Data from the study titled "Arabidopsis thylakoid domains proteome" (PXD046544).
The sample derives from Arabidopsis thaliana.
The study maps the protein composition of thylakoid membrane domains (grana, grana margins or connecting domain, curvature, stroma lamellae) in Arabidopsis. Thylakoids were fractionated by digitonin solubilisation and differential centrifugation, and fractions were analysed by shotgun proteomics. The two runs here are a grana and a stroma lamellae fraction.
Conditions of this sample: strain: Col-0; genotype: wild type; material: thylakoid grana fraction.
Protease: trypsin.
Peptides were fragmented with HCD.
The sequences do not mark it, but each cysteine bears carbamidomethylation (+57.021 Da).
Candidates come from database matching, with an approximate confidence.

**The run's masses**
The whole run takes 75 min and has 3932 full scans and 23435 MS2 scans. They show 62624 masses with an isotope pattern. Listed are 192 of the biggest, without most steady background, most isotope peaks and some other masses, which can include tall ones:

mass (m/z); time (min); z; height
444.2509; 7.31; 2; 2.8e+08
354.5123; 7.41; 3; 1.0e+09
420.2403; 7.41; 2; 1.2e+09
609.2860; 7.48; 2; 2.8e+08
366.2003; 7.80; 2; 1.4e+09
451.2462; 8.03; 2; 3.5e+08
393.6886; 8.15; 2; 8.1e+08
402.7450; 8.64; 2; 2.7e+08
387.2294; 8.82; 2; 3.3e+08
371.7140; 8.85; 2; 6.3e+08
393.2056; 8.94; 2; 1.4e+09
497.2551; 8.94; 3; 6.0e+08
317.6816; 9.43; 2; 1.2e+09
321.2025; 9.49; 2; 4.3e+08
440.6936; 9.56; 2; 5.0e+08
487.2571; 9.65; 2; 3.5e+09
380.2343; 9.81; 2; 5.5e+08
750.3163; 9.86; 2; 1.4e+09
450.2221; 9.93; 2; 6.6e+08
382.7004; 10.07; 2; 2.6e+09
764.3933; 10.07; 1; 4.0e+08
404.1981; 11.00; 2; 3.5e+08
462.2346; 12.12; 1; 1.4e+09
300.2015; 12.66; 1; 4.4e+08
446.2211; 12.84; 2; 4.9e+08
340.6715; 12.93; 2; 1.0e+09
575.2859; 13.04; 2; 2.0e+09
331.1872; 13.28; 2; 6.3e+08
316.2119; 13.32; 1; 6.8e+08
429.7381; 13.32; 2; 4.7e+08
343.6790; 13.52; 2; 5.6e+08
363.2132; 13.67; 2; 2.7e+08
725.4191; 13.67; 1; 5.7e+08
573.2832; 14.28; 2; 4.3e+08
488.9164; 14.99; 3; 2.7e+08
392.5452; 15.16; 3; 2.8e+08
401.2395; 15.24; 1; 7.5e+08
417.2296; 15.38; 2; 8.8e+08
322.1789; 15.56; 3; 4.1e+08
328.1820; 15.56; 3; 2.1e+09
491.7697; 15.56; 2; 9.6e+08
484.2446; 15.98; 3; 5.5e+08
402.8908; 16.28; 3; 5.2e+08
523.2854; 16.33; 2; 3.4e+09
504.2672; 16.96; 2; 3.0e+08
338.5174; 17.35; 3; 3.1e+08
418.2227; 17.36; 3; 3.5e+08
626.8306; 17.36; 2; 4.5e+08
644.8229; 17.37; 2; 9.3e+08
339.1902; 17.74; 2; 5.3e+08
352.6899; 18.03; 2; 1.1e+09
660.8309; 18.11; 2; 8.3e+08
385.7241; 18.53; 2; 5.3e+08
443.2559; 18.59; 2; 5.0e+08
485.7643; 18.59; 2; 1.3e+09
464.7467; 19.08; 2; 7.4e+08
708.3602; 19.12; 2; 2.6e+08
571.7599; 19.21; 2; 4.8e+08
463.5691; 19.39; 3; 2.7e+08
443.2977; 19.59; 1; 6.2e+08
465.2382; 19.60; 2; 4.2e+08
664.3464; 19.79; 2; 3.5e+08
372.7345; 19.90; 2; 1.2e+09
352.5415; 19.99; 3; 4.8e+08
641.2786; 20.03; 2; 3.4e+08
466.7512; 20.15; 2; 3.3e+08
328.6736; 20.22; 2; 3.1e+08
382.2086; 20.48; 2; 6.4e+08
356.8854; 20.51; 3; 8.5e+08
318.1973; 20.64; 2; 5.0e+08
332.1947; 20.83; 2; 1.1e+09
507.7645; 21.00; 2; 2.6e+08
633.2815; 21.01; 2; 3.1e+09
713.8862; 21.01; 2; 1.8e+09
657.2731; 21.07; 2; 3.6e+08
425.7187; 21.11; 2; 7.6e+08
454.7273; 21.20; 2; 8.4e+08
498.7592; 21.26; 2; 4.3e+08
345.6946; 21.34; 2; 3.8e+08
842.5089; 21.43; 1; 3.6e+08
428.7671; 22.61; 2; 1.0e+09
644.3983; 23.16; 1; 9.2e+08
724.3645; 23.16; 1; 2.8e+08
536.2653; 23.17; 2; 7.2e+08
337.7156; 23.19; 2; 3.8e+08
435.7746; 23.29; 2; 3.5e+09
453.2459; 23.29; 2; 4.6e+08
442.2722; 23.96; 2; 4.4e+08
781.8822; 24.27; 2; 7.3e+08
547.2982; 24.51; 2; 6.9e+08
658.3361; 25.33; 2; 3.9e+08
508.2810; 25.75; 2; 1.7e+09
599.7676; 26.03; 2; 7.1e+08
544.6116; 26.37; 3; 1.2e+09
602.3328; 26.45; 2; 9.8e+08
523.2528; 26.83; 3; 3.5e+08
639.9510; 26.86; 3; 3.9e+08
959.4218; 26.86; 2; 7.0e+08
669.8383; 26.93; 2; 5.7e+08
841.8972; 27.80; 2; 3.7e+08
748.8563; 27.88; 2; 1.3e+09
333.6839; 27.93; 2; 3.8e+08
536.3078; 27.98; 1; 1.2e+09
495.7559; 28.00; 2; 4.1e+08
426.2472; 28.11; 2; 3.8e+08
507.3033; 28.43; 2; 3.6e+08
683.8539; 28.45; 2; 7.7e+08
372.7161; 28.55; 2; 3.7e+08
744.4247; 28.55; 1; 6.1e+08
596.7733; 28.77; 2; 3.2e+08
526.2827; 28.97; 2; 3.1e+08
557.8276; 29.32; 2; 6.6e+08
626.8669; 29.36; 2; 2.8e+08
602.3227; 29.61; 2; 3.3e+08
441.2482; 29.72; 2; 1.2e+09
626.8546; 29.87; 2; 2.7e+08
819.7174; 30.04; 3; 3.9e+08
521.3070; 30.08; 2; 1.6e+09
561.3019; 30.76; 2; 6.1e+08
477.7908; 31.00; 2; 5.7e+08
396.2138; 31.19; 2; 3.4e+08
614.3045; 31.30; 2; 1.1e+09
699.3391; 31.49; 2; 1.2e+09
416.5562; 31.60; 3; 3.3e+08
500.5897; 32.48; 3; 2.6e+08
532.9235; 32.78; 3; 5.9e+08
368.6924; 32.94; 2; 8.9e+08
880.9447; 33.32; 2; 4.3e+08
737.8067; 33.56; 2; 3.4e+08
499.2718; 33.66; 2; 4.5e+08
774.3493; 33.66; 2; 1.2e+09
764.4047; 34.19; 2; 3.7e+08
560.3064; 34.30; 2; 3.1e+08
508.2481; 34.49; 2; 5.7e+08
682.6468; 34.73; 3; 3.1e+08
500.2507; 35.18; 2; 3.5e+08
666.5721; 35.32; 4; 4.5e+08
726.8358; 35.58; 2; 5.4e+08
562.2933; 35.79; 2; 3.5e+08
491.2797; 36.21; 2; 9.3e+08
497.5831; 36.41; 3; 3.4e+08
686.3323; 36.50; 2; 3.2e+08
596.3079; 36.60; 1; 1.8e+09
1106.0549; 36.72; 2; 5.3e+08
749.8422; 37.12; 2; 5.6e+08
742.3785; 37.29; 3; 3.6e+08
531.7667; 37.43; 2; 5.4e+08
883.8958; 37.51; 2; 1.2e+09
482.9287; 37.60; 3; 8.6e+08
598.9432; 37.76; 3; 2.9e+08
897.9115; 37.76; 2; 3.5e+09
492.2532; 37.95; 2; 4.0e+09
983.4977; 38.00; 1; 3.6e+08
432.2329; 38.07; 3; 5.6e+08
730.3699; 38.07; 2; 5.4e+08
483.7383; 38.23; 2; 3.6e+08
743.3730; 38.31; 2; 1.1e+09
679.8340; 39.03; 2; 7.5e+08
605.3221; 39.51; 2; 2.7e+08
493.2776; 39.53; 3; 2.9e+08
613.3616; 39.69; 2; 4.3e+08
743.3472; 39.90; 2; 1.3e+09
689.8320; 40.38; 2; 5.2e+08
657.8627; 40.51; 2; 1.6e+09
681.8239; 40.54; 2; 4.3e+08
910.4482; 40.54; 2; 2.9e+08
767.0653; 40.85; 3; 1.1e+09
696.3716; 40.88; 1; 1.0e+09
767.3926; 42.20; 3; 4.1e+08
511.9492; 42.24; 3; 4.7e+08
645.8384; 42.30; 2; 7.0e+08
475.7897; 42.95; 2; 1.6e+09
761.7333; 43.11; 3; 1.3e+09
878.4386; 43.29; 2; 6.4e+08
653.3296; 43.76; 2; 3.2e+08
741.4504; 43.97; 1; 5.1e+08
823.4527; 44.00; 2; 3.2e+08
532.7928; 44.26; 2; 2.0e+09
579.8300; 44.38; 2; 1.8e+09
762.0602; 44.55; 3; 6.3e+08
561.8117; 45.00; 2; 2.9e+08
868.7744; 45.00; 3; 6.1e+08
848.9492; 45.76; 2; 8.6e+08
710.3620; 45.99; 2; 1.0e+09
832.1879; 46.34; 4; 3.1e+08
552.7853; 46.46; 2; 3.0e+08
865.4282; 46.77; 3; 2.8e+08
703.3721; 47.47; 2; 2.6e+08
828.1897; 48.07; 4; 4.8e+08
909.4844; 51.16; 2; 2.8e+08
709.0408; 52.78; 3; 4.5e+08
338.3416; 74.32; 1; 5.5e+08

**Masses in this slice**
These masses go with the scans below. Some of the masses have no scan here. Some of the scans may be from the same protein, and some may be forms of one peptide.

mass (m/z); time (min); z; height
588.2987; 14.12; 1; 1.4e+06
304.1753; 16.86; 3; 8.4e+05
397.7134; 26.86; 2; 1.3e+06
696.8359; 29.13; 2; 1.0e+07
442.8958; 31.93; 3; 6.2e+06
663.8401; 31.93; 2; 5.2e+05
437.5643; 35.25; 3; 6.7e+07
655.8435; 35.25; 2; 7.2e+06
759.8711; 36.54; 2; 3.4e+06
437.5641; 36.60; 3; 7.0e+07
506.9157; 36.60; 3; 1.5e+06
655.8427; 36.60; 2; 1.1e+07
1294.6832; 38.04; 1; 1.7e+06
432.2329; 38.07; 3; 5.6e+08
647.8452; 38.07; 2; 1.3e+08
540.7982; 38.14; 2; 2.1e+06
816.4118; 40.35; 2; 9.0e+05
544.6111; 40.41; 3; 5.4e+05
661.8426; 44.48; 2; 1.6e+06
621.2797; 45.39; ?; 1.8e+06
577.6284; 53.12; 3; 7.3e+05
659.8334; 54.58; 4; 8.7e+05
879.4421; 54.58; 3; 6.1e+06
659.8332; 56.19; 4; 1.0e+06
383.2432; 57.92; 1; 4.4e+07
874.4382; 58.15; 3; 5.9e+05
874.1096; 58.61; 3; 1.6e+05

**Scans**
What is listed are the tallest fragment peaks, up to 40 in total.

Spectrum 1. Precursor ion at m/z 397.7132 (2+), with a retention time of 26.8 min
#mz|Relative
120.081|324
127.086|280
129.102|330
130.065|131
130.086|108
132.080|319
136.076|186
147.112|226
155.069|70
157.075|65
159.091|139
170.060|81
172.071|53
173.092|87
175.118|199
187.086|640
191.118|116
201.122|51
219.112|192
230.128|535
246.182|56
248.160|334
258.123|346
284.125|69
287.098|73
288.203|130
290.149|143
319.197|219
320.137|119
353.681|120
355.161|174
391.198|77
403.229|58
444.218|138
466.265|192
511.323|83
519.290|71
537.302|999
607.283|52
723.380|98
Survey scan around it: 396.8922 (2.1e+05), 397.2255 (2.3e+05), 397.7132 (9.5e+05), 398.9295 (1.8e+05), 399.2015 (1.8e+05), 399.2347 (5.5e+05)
Fragment assignments: {"y1": 147.112, "y2": 248.160, "y3": 319.197, "y4": 466.265, "y5": 537.302, "y6": 723.380, "b2": 258.123, "y1-H2O": 129.102, "y1-NH3": 130.086, "y5-H2O": 519.290, "y6-NH3²⁺": 353.681, "a2": 230.128, "internal AT": 173.092, "internal AF-CO": 191.118, "internal AF": 219.112, "internal AFA": 290.149, "internal AFAT": 391.198, "Imm-F": 120.081, "Imm-W": 159.091}
Possible peptides:
#1 AWAFATK | confident, 99%
Source protein: Chlorophyll a-b binding protein 3, chloroplastic (LHCB3, Q9S7M0)

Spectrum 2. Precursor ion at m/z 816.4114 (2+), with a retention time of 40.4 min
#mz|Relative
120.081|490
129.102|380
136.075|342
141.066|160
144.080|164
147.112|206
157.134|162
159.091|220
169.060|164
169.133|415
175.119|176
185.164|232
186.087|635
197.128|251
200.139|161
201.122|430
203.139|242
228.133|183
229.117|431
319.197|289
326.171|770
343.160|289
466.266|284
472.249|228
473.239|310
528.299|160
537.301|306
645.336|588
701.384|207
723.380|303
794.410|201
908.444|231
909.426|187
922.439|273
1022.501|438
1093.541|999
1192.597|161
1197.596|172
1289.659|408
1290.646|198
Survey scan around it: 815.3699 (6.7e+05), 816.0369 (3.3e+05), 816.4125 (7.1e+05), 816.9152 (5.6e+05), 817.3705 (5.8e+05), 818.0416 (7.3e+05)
Relative to scan 1, the neutral mass is about 837.40 Da heavier. The peaks in common include scan 1's y1, y3, y4, y5 and y6.
Fragment assignments: {"y1": 147.112, "y3": 319.197, "y4": 466.266, "y5": 537.301, "y6": 723.380, "y7": 794.410, "y9": 1022.501, "y10": 1093.541, "y11": 1192.597, "y12": 1289.659, "y12²⁺": 645.336, "b2": 229.117, "b3": 343.160, "b9": 909.426, "y1-H2O": 129.102, "a2": 201.122, "internal PV-CO": 169.133, "internal AN": 186.087, "internal PV": 197.128, "Imm-F": 120.081, "Imm-W": 159.091}
Possible peptides:
#1 LDNPVANNAWAFATK | confident, 99%
Source protein: Chlorophyll a-b binding protein 3, chloroplastic (LHCB3, Q9S7M0)

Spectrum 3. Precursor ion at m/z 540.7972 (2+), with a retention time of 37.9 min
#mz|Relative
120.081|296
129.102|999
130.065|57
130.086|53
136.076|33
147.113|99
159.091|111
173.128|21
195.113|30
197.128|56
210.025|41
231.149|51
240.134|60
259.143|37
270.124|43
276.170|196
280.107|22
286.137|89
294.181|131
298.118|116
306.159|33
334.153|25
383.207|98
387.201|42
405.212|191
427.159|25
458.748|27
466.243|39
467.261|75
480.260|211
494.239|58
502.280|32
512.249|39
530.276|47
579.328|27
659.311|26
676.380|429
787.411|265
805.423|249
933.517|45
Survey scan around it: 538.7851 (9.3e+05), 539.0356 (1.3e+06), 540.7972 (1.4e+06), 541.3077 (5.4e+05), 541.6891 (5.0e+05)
Fragment assignments: {"y1": 147.113, "y2": 294.181, "y3": 480.260, "y4": 579.328, "y5": 676.380, "y6": 805.423, "y7": 933.517, "y7²⁺": 467.261, "b2": 276.170, "b3": 405.212, "b6": 787.411, "y1-H2O": 129.102, "y1-NH3": 130.086, "b2-NH3": 259.143, "b3-H2O": 387.201, "internal PV": 197.128, "internal WF-CO": 306.159, "internal WF": 334.153, "internal PVW": 383.207, "internal EPVW": 512.249, "internal PVWF": 530.276, "Imm-F": 120.081, "Imm-W": 159.091}
Possible peptides:
#1 FKEPVWFK | confident, 99%
Source protein: Chlorophyll a-b binding protein 3, chloroplastic (LHCB3, Q9S7M0)

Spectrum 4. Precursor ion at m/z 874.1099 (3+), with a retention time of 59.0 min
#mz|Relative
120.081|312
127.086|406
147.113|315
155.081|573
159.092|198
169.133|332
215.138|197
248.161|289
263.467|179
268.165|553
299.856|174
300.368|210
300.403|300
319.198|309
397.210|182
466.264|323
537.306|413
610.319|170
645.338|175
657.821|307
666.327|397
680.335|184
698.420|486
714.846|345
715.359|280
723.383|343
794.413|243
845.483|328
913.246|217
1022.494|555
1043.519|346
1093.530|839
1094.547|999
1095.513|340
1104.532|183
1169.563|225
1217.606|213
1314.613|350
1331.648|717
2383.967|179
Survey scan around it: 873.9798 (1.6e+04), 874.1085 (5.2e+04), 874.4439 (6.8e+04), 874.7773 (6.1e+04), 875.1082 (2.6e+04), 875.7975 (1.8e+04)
Compared with scan 2, the neutral mass is about 988.50 Da heavier. The peaks in common include that scan's y3, y4, y5, y6, y7, y9, y10 and y12²⁺. Shifted by that mass: that scan's b2 to 1217.606 (b11 here), b3 to 1331.648 (b12 here).
Fragment assignments: {"y1": 147.113, "y2": 248.161, "y3": 319.198, "y4": 466.264, "y5": 537.306, "y6": 723.383, "y7": 794.413, "y9": 1022.494, "y10": 1093.530, "y12²⁺": 645.338, "b2": 155.081, "b3": 268.165, "b4": 397.210, "b11": 1217.606, "b12": 1331.648, "b12²⁺": 666.327, "b13²⁺": 714.846, "b12-NH3": 1314.613, "b12-NH3²⁺": 657.821, "a2": 127.086, "Imm-F": 120.081, "Imm-W": 159.092}
Possible peptides:
#1 GPLENLLDHLDNPVANNAWAFATK | confident, 99%
Source protein: Chlorophyll a-b binding protein 3, chloroplastic (LHCB3, Q9S7M0)

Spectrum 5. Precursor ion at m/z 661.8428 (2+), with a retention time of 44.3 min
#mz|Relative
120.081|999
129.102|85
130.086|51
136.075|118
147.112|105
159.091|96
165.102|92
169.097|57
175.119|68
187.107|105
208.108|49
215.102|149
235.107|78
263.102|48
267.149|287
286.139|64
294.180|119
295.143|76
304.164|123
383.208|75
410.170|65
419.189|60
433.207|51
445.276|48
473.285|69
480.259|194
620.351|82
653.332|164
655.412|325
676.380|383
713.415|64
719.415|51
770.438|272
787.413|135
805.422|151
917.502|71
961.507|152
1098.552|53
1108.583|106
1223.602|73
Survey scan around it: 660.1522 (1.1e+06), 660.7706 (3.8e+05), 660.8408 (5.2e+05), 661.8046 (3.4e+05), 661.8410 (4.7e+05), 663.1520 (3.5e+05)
Compared with scan 3, this peptide measures about 242.09 Da heavier. Recurring here: that scan's y1, y2, y3, y5 and y6.
Fragment assignments: {"y1": 147.112, "y2": 294.180, "y3": 480.259, "y5": 676.380, "y6": 805.422, "y7": 961.507, "y8": 1108.583, "y9": 1223.602, "b2": 215.102, "y1-H2O": 129.102, "y1-NH3": 130.086, "y6-H2O": 787.413, "a2": 187.107, "parent-NH3²⁺": 653.332, "internal DF-CO": 235.107, "internal DF": 263.102, "internal K[Formyl]E": 286.139, "internal FK[Formyl]": 304.164, "internal PVW": 383.208, "internal DFK[Formyl]": 419.189, "internal FK[Formyl]E": 433.207, "Imm-F": 120.081, "Imm-W": 159.091}
Possible peptides:
#1 VDFK[Formyl]EPVWFK | probable, 90%
Source protein: Chlorophyll a-b binding protein 3, chloroplastic (LHCB3, Q9S7M0)

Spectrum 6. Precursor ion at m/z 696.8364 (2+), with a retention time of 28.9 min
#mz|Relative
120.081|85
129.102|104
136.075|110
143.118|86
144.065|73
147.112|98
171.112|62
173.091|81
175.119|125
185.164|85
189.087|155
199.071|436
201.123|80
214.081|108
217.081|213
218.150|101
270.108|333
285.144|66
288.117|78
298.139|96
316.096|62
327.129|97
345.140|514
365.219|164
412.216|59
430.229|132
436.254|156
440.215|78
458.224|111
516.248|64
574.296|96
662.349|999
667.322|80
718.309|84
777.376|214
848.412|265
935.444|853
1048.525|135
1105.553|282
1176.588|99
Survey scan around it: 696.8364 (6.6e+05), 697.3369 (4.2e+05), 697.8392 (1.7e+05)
Fragment assignments: {"y1": 147.112, "y2": 218.150, "y3": 365.219, "y4": 436.254, "y6": 662.349, "y7": 777.376, "y8": 848.412, "y9": 935.444, "y10": 1048.525, "y11": 1105.553, "y12": 1176.588, "b2": 217.081, "b3": 288.117, "b4": 345.140, "b5": 458.224, "y1-H2O": 129.102, "y2-NH3": 201.123, "b2-H2O": 199.071, "b3-H2O": 270.108, "b4-H2O": 327.129, "b5-H2O": 440.215, "a2": 189.087, "a5": 430.229, "internal GL-CO": 143.118, "internal GL": 171.112, "internal TA": 173.091, "internal PEA": 298.139, "Imm-F": 120.081}
Possible peptides:
#1 DTAGLSADPEAFAK | confident, 99%
Source protein: Chlorophyll a-b binding protein 3, chloroplastic (LHCB3, Q9S7M0)

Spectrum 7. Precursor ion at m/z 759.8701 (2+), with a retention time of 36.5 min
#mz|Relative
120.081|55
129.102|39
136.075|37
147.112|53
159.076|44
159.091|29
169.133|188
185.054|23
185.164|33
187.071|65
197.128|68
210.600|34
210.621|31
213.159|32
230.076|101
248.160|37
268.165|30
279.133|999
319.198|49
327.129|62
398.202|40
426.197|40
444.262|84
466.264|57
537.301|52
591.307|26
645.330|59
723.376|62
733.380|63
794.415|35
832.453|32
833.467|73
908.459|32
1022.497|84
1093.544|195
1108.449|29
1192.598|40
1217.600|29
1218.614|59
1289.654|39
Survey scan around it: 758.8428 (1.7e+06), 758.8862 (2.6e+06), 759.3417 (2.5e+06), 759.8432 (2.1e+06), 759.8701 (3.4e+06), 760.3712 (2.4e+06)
Relative to scan 2, this peptide measures about 113.08 Da lighter. Shared peaks include that scan's y5, y6, y7, y9, y10, y11, y12 and y12²⁺. Shifted by that mass: scan 2's b3 to 230.076 (b2 here).
Fragment assignments: {"y1": 147.112, "y2": 248.160, "y3": 319.198, "y4": 466.264, "y5": 537.301, "y6": 723.376, "y7": 794.415, "y8": 908.459, "y9": 1022.497, "y10": 1093.544, "y11": 1192.598, "y12": 1289.654, "y12²⁺": 645.330, "b2": 230.076, "b3": 327.129, "b4": 426.197, "y1-H2O": 129.102, "a4": 398.202, "internal PVA": 268.165, "Imm-F": 120.081, "Imm-W": 159.091}
Possible peptides:
#1 DNPVANNAWAFATK | confident, 99%
Source protein: Chlorophyll a-b binding protein 3, chloroplastic (LHCB3, Q9S7M0)

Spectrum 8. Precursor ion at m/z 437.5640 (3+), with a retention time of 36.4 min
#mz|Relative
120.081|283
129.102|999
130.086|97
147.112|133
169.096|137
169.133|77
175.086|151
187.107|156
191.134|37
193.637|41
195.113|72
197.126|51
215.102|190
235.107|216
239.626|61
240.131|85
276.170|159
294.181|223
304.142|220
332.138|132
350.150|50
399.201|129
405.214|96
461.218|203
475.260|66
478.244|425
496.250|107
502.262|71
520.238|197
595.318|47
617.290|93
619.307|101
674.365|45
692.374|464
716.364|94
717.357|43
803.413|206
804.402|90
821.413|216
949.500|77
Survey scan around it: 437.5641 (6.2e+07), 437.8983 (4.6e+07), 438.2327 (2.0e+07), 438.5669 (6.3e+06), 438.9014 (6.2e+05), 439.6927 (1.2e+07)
Compared with scan 5, this peptide measures about 12.00 Da lighter. The peaks in common include scan 5's b2, y1 and y2. Moved by the same mass: scan 5's y7 to 949.500.
Fragment assignments: {"y1": 147.112, "y2": 294.181, "y3": 496.250, "y4": 595.318, "y5": 692.374, "y6": 821.413, "y7": 949.500, "y7²⁺": 475.260, "b2": 215.102, "b5": 619.307, "b6": 716.364, "y1-H2O": 129.102, "y1-NH3": 130.086, "y2-H2O": 276.170, "y3-H2O": 478.244, "y6-H2O": 803.413, "y6-NH3": 804.402, "a2": 187.107, "internal PV-CO": 169.133, "internal PV": 197.126, "internal W[Oxidation]F": 350.150, "internal PVW[Oxidation]": 399.201, "internal FKE": 405.214, "internal FKEP": 502.262, "internal DFKE": 520.238, "Imm-F": 120.081}
Possible peptides:
#1 VDFKEPVW[Oxidation]FK | probable, 90%
Source protein: Chlorophyll a-b binding protein 3, chloroplastic (LHCB3, Q9S7M0)

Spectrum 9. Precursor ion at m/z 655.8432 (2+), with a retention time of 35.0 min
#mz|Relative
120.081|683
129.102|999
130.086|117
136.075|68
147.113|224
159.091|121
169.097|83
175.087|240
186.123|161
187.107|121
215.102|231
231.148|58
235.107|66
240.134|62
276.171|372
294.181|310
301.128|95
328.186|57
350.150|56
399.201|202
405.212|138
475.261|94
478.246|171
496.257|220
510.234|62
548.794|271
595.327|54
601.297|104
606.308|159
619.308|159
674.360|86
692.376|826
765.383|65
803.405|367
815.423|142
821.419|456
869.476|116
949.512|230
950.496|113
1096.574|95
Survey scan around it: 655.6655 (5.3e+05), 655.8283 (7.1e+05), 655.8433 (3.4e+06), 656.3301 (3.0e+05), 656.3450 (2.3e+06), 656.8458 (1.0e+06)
Same neutral mass as scan 8, in a different charge state. The peaks in common include scan 8's y1, y2, y3, y4, y5, y6, y7 and y7²⁺.
Fragment assignments: {"y1": 147.113, "y2": 294.181, "y3": 496.257, "y4": 595.327, "y5": 692.376, "y6": 821.419, "y7": 949.512, "y7²⁺": 475.261, "y8": 1096.574, "y8²⁺": 548.794, "y9²⁺": 606.308, "b2": 215.102, "b5": 619.308, "b7": 815.423, "y1-H2O": 129.102, "y1-NH3": 130.086, "y2-H2O": 276.171, "y3-H2O": 478.246, "y6-H2O": 803.405, "b5-H2O": 601.297, "a2": 187.107, "internal W[Oxidation]F": 350.150, "internal PVW[Oxidation]": 399.201, "internal FKE": 405.212, "Imm-F": 120.081, "Imm-W": 159.091}
Possible peptides:
#1 VDFKEPVW[Oxidation]FK | probable, 90%
Source protein: Chlorophyll a-b binding protein 3, chloroplastic (LHCB3, Q9S7M0)

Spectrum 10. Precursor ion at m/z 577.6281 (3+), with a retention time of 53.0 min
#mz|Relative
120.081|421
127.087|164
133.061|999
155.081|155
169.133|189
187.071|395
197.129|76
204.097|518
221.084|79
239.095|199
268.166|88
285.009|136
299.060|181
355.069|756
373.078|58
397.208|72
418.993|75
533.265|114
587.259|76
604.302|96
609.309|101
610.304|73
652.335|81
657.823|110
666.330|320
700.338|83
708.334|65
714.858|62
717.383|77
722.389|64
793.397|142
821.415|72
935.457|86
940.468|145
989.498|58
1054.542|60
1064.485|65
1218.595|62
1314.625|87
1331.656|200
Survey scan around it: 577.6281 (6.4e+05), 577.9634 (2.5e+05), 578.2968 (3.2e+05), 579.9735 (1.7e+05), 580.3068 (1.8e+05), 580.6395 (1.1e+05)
Compared with scan 4, this peptide measures about 889.45 Da lighter. Recurring here: that scan's b2, b3, b4, b12, b12²⁺ and b13²⁺.
Fragment assignments: {"y1": 133.061, "y2": 204.097, "b2": 155.081, "b3": 268.166, "b4": 397.208, "b9": 989.498, "b11²⁺": 609.309, "b12": 1331.656, "b12²⁺": 666.330, "b13²⁺": 714.858, "y2-NH3": 187.071, "b12-NH3": 1314.625, "b12-NH3²⁺": 657.823, "a2": 127.087, "internal PV-CO": 169.133, "internal PV": 197.129}
Possible peptides:
#1 GPLENLLDHLDNPVAN | confident, 99%
Source protein: Chlorophyll a-b binding protein 3, chloroplastic (LHCB3, Q9S7M0)

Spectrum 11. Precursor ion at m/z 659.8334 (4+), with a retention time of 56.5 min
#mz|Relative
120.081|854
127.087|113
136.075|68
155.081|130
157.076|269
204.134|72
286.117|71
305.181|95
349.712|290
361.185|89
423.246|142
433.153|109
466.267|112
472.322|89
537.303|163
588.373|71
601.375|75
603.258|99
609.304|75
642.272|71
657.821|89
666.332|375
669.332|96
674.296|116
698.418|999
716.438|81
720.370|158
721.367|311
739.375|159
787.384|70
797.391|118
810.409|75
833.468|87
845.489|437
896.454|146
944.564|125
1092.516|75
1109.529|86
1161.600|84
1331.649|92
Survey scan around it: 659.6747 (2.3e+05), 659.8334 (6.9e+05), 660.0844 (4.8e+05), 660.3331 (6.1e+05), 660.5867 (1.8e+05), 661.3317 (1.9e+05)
Fragment assignments: {"y4": 466.267, "y5": 537.303, "y6": 739.375, "y7": 810.409, "y10": 1109.529, "b2": 155.081, "b11²⁺": 609.304, "b12": 1331.649, "b12²⁺": 666.332, "y6-H2O": 721.367, "y6-H2O²⁺": 361.185, "y10-NH3": 1092.516, "b12-NH3²⁺": 657.821, "a2": 127.087, "Imm-F": 120.081}
Possible peptides:
#1 GPLENLLDHLDNPVANNAW[Oxidation]AFATK | possible, 40%
Source protein: Chlorophyll a-b binding protein 3, chloroplastic (LHCB3, Q9S7M0), if the peptide is right

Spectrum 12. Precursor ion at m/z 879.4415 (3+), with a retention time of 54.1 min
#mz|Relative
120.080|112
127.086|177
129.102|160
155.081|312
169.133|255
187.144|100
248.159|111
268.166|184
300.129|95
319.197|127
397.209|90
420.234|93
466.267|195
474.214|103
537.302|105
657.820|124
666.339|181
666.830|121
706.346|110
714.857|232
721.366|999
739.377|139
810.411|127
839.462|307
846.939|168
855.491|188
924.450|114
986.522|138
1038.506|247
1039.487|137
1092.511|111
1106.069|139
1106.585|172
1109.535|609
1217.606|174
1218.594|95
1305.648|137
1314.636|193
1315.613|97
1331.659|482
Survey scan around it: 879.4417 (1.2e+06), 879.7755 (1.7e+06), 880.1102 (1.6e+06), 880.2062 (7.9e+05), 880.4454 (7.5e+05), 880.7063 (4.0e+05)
Compared with scan 4, the neutral mass is about 15.99 Da heavier. The peaks in common include that scan's b11, b12, b12²⁺, b13²⁺, y2, y3, y4 and y5. Shifted by that mass: scan 4's y6 to 739.377, y7 to 810.411, y9 to 1038.506, y10 to 1109.535.
Fragment assignments: {"y2": 248.159, "y3": 319.197, "y4": 466.267, "y5": 537.302, "y6": 739.377, "y7": 810.411, "y8": 924.450, "y9": 1038.506, "y10": 1109.535, "y12": 1305.648, "b2": 155.081, "b3": 268.166, "b4": 397.209, "b11": 1217.606, "b12": 1331.659, "b12²⁺": 666.339, "b13²⁺": 714.857, "y1-H2O": 129.102, "y6-H2O": 721.366, "y10-NH3": 1092.511, "b12-NH3": 1314.636, "b12-NH3²⁺": 657.820, "b13-NH3²⁺": 706.346, "a2": 127.086, "internal ANN": 300.129, "Imm-F": 120.080}
Possible peptides:
#1 GPLENLLDHLDNPVANNAW[Oxidation]AFATK | probable, 90%
Source protein: Chlorophyll a-b binding protein 3, chloroplastic (LHCB3, Q9S7M0)

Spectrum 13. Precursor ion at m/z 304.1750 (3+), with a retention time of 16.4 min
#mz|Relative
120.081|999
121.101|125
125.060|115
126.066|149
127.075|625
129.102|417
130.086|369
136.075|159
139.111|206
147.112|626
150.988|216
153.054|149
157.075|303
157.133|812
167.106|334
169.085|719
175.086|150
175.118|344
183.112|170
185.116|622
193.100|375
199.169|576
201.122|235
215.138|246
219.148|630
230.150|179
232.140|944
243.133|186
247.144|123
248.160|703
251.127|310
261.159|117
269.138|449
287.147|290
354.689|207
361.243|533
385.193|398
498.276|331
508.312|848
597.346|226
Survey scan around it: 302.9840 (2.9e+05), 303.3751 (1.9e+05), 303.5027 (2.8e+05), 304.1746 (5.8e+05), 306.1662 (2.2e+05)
Fragment assignments: {"y1": 175.118, "y2": 232.140, "y3": 385.193, "y3²⁺": 193.100, "y4": 498.276, "y5": 597.346, "y6-H2O²⁺": 354.689, "b5-H2O": 508.312, "a2": 157.133}
Possible peptides:
#1 ALEVIH[Oxidation]GR | probable, 90%
Source protein: Chlorophyll a-b binding protein 3, chloroplastic (LHCB3, Q9S7M0)

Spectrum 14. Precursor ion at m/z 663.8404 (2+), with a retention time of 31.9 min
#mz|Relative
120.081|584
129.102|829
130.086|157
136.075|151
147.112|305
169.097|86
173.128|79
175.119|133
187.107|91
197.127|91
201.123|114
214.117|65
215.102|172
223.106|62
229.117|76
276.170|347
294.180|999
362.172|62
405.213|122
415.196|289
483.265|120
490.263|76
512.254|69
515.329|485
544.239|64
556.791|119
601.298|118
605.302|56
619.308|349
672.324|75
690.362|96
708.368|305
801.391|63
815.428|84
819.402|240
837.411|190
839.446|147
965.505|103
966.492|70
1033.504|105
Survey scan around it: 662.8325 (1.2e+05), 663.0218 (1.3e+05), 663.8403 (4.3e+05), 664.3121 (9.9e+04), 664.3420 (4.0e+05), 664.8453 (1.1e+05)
Relative to scan 5, this peptide measures about 4.00 Da heavier. The peaks in common include that scan's b2, y1 and y2. Moved by the same mass: that scan's y7 to 965.505.
Fragment assignments: {"y1": 147.112, "y2": 294.180, "y3": 512.254, "y5": 708.368, "y6": 837.411, "y7": 965.505, "y8²⁺": 556.791, "b2": 215.102, "b3": 362.172, "b4": 490.263, "b5": 619.308, "b7": 815.428, "b8": 1033.504, "y1-H2O": 129.102, "y1-NH3": 130.086, "y2-H2O": 276.170, "y6-H2O": 819.402, "y9-H2O²⁺": 605.302, "b5-H2O": 601.298, "a2": 187.107, "internal PV": 197.127, "internal FKE": 405.213, "internal PVW[Dioxidation]": 415.196, "internal EPVW[Dioxidation]": 544.239, "Imm-F": 120.081}
Possible peptides:
#1 VDFKEPVW[Dioxidation]FK | probable, 90%
Source protein: Chlorophyll a-b binding protein 3, chloroplastic (LHCB3, Q9S7M0)

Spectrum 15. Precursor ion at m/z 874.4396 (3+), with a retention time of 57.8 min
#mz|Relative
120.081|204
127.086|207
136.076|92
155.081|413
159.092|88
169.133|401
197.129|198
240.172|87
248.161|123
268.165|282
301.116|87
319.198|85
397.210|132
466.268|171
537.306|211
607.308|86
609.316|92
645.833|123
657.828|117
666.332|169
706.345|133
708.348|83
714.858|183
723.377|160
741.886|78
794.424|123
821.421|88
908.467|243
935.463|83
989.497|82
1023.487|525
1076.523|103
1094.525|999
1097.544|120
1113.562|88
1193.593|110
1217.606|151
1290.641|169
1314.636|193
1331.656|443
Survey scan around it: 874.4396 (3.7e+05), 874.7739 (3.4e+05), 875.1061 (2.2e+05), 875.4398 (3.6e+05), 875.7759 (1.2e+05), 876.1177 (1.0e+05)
Relative to scan 4, the neutral mass is about 0.99 Da heavier. The peaks in common include that scan's b12²⁺, b13²⁺, y2, y3, y4, y5, y6 and y7. Shifted by that mass, divided by the ion's charge: scan 4's y9 to 1023.487, y10 to 1094.525, y12²⁺ to 645.833.
Fragment assignments: {"y2": 248.161, "y3": 319.198, "y4": 466.268, "y5": 537.306, "y6": 723.377, "y7": 794.424, "y8": 908.467, "y9": 1023.487, "y10": 1094.525, "y11": 1193.593, "y12": 1290.641, "y12²⁺": 645.833, "b2": 155.081, "b3": 268.165, "b4": 397.210, "b9": 989.497, "b11": 1217.606, "b11²⁺": 609.316, "b12": 1331.656, "b12²⁺": 666.332, "b13²⁺": 714.858, "y6-NH3": 706.345, "y10-H2O": 1076.523, "b6-NH3": 607.308, "b12-NH3": 1314.636, "b12-NH3²⁺": 657.828, "a2": 127.086, "a3": 240.172, "internal PV-CO": 169.133, "internal PV": 197.129, "internal AN[Deamidated]N": 301.116, "Imm-F": 120.081, "Imm-W": 159.092}
Possible peptides:
#1 GPLENLLDHLDNPVAN[Deamidated]NAWAFATK | probable, 95%
#2 GPLENLLDHLDNPVANN[Deamidated]AWAFATK | unlikely, 5%
Positional isomers that this scan does not fully resolve.
Source protein: Chlorophyll a-b binding protein 3, chloroplastic (LHCB3, Q9S7M0)

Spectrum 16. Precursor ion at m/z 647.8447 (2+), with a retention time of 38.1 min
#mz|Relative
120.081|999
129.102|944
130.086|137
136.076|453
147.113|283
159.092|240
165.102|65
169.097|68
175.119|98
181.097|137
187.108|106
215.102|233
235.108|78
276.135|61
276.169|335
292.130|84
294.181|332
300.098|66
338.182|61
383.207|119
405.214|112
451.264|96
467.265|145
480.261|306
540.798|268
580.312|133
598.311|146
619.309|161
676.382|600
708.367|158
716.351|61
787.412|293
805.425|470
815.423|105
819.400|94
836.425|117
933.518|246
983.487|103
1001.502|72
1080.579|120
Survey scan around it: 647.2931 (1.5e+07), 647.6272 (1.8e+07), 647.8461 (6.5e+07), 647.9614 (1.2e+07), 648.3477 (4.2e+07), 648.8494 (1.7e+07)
Against scan 8, the neutral mass is about 16.00 Da lighter. Recurring here: scan 8's b2, b5, y1 and y2. Shifted by that mass, divided by the ion's charge: scan 8's y3 to 480.261, y5 to 676.382, y6 to 805.425, y7 to 933.518, y7²⁺ to 467.265.
Fragment assignments: {"y1": 147.113, "y2": 294.181, "y3": 480.261, "y5": 676.382, "y6": 805.425, "y7": 933.518, "y7²⁺": 467.265, "y8": 1080.579, "y8²⁺": 540.798, "y9²⁺": 598.311, "b2": 215.102, "b5": 619.309, "b7": 815.423, "b8": 1001.502, "y1-H2O": 129.102, "y1-NH3": 130.086, "y2-H2O": 276.169, "y6-H2O": 787.412, "a2": 187.108, "internal PVW": 383.207, "internal FKE": 405.214, "Imm-F": 120.081, "Imm-W": 159.092}
Possible peptides:
#1 VDFKEPVWFK | confident, 99%
Source protein: Chlorophyll a-b binding protein 3, chloroplastic (LHCB3, Q9S7M0)

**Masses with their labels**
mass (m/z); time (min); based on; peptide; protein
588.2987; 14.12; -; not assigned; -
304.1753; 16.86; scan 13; ALEVIH[Oxidation]GR; LHCB3
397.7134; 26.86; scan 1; AWAFATK; LHCB3
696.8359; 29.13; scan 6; DTAGLSADPEAFAK; LHCB3
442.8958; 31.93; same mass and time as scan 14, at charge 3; VDFKEPVW[Dioxidation]FK; LHCB3
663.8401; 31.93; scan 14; VDFKEPVW[Dioxidation]FK; LHCB3
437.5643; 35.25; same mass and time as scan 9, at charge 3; VDFKEPVW[Oxidation]FK; LHCB3
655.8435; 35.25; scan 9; VDFKEPVW[Oxidation]FK; LHCB3
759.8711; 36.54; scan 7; DNPVANNAWAFATK; LHCB3
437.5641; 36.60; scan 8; VDFKEPVW[Oxidation]FK; LHCB3
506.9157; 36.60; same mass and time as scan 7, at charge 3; DNPVANNAWAFATK; LHCB3
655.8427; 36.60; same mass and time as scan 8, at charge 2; VDFKEPVW[Oxidation]FK; LHCB3
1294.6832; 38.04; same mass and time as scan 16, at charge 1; VDFKEPVWFK; LHCB3
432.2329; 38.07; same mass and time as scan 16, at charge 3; VDFKEPVWFK; LHCB3
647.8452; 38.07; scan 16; VDFKEPVWFK; LHCB3
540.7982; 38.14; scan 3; FKEPVWFK; LHCB3
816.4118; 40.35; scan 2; LDNPVANNAWAFATK; LHCB3
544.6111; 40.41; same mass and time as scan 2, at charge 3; LDNPVANNAWAFATK; LHCB3
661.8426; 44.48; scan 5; VDFK[Formyl]EPVWFK; LHCB3
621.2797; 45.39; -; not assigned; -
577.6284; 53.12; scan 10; GPLENLLDHLDNPVAN; LHCB3
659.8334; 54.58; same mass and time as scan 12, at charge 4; GPLENLLDHLDNPVANNAW[Oxidation]AFATK; LHCB3
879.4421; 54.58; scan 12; GPLENLLDHLDNPVANNAW[Oxidation]AFATK; LHCB3
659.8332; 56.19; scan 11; GPLENLLDHLDNPVANNAW[Oxidation]AFATK (only a guess); LHCB3, if the peptide is right
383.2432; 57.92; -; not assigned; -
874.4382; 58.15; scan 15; GPLENLLDHLDNPVAN[Deamidated]NAWAFATK (site uncertain); LHCB3
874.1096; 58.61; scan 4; GPLENLLDHLDNPVANNAWAFATK; LHCB3

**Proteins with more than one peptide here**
- Scans 1, 2, 3, 4, 5, 6, 7, 8, 9, 10, 12, 13, 14, 15 and 16: 9 peptides of Chlorophyll a-b binding protein 3, chloroplastic (LHCB3, Q9S7M0). These scans cover residues 78-91, 94-101, 122-131 and 237-260 of its 265 residues. Scan 11 may belong here too.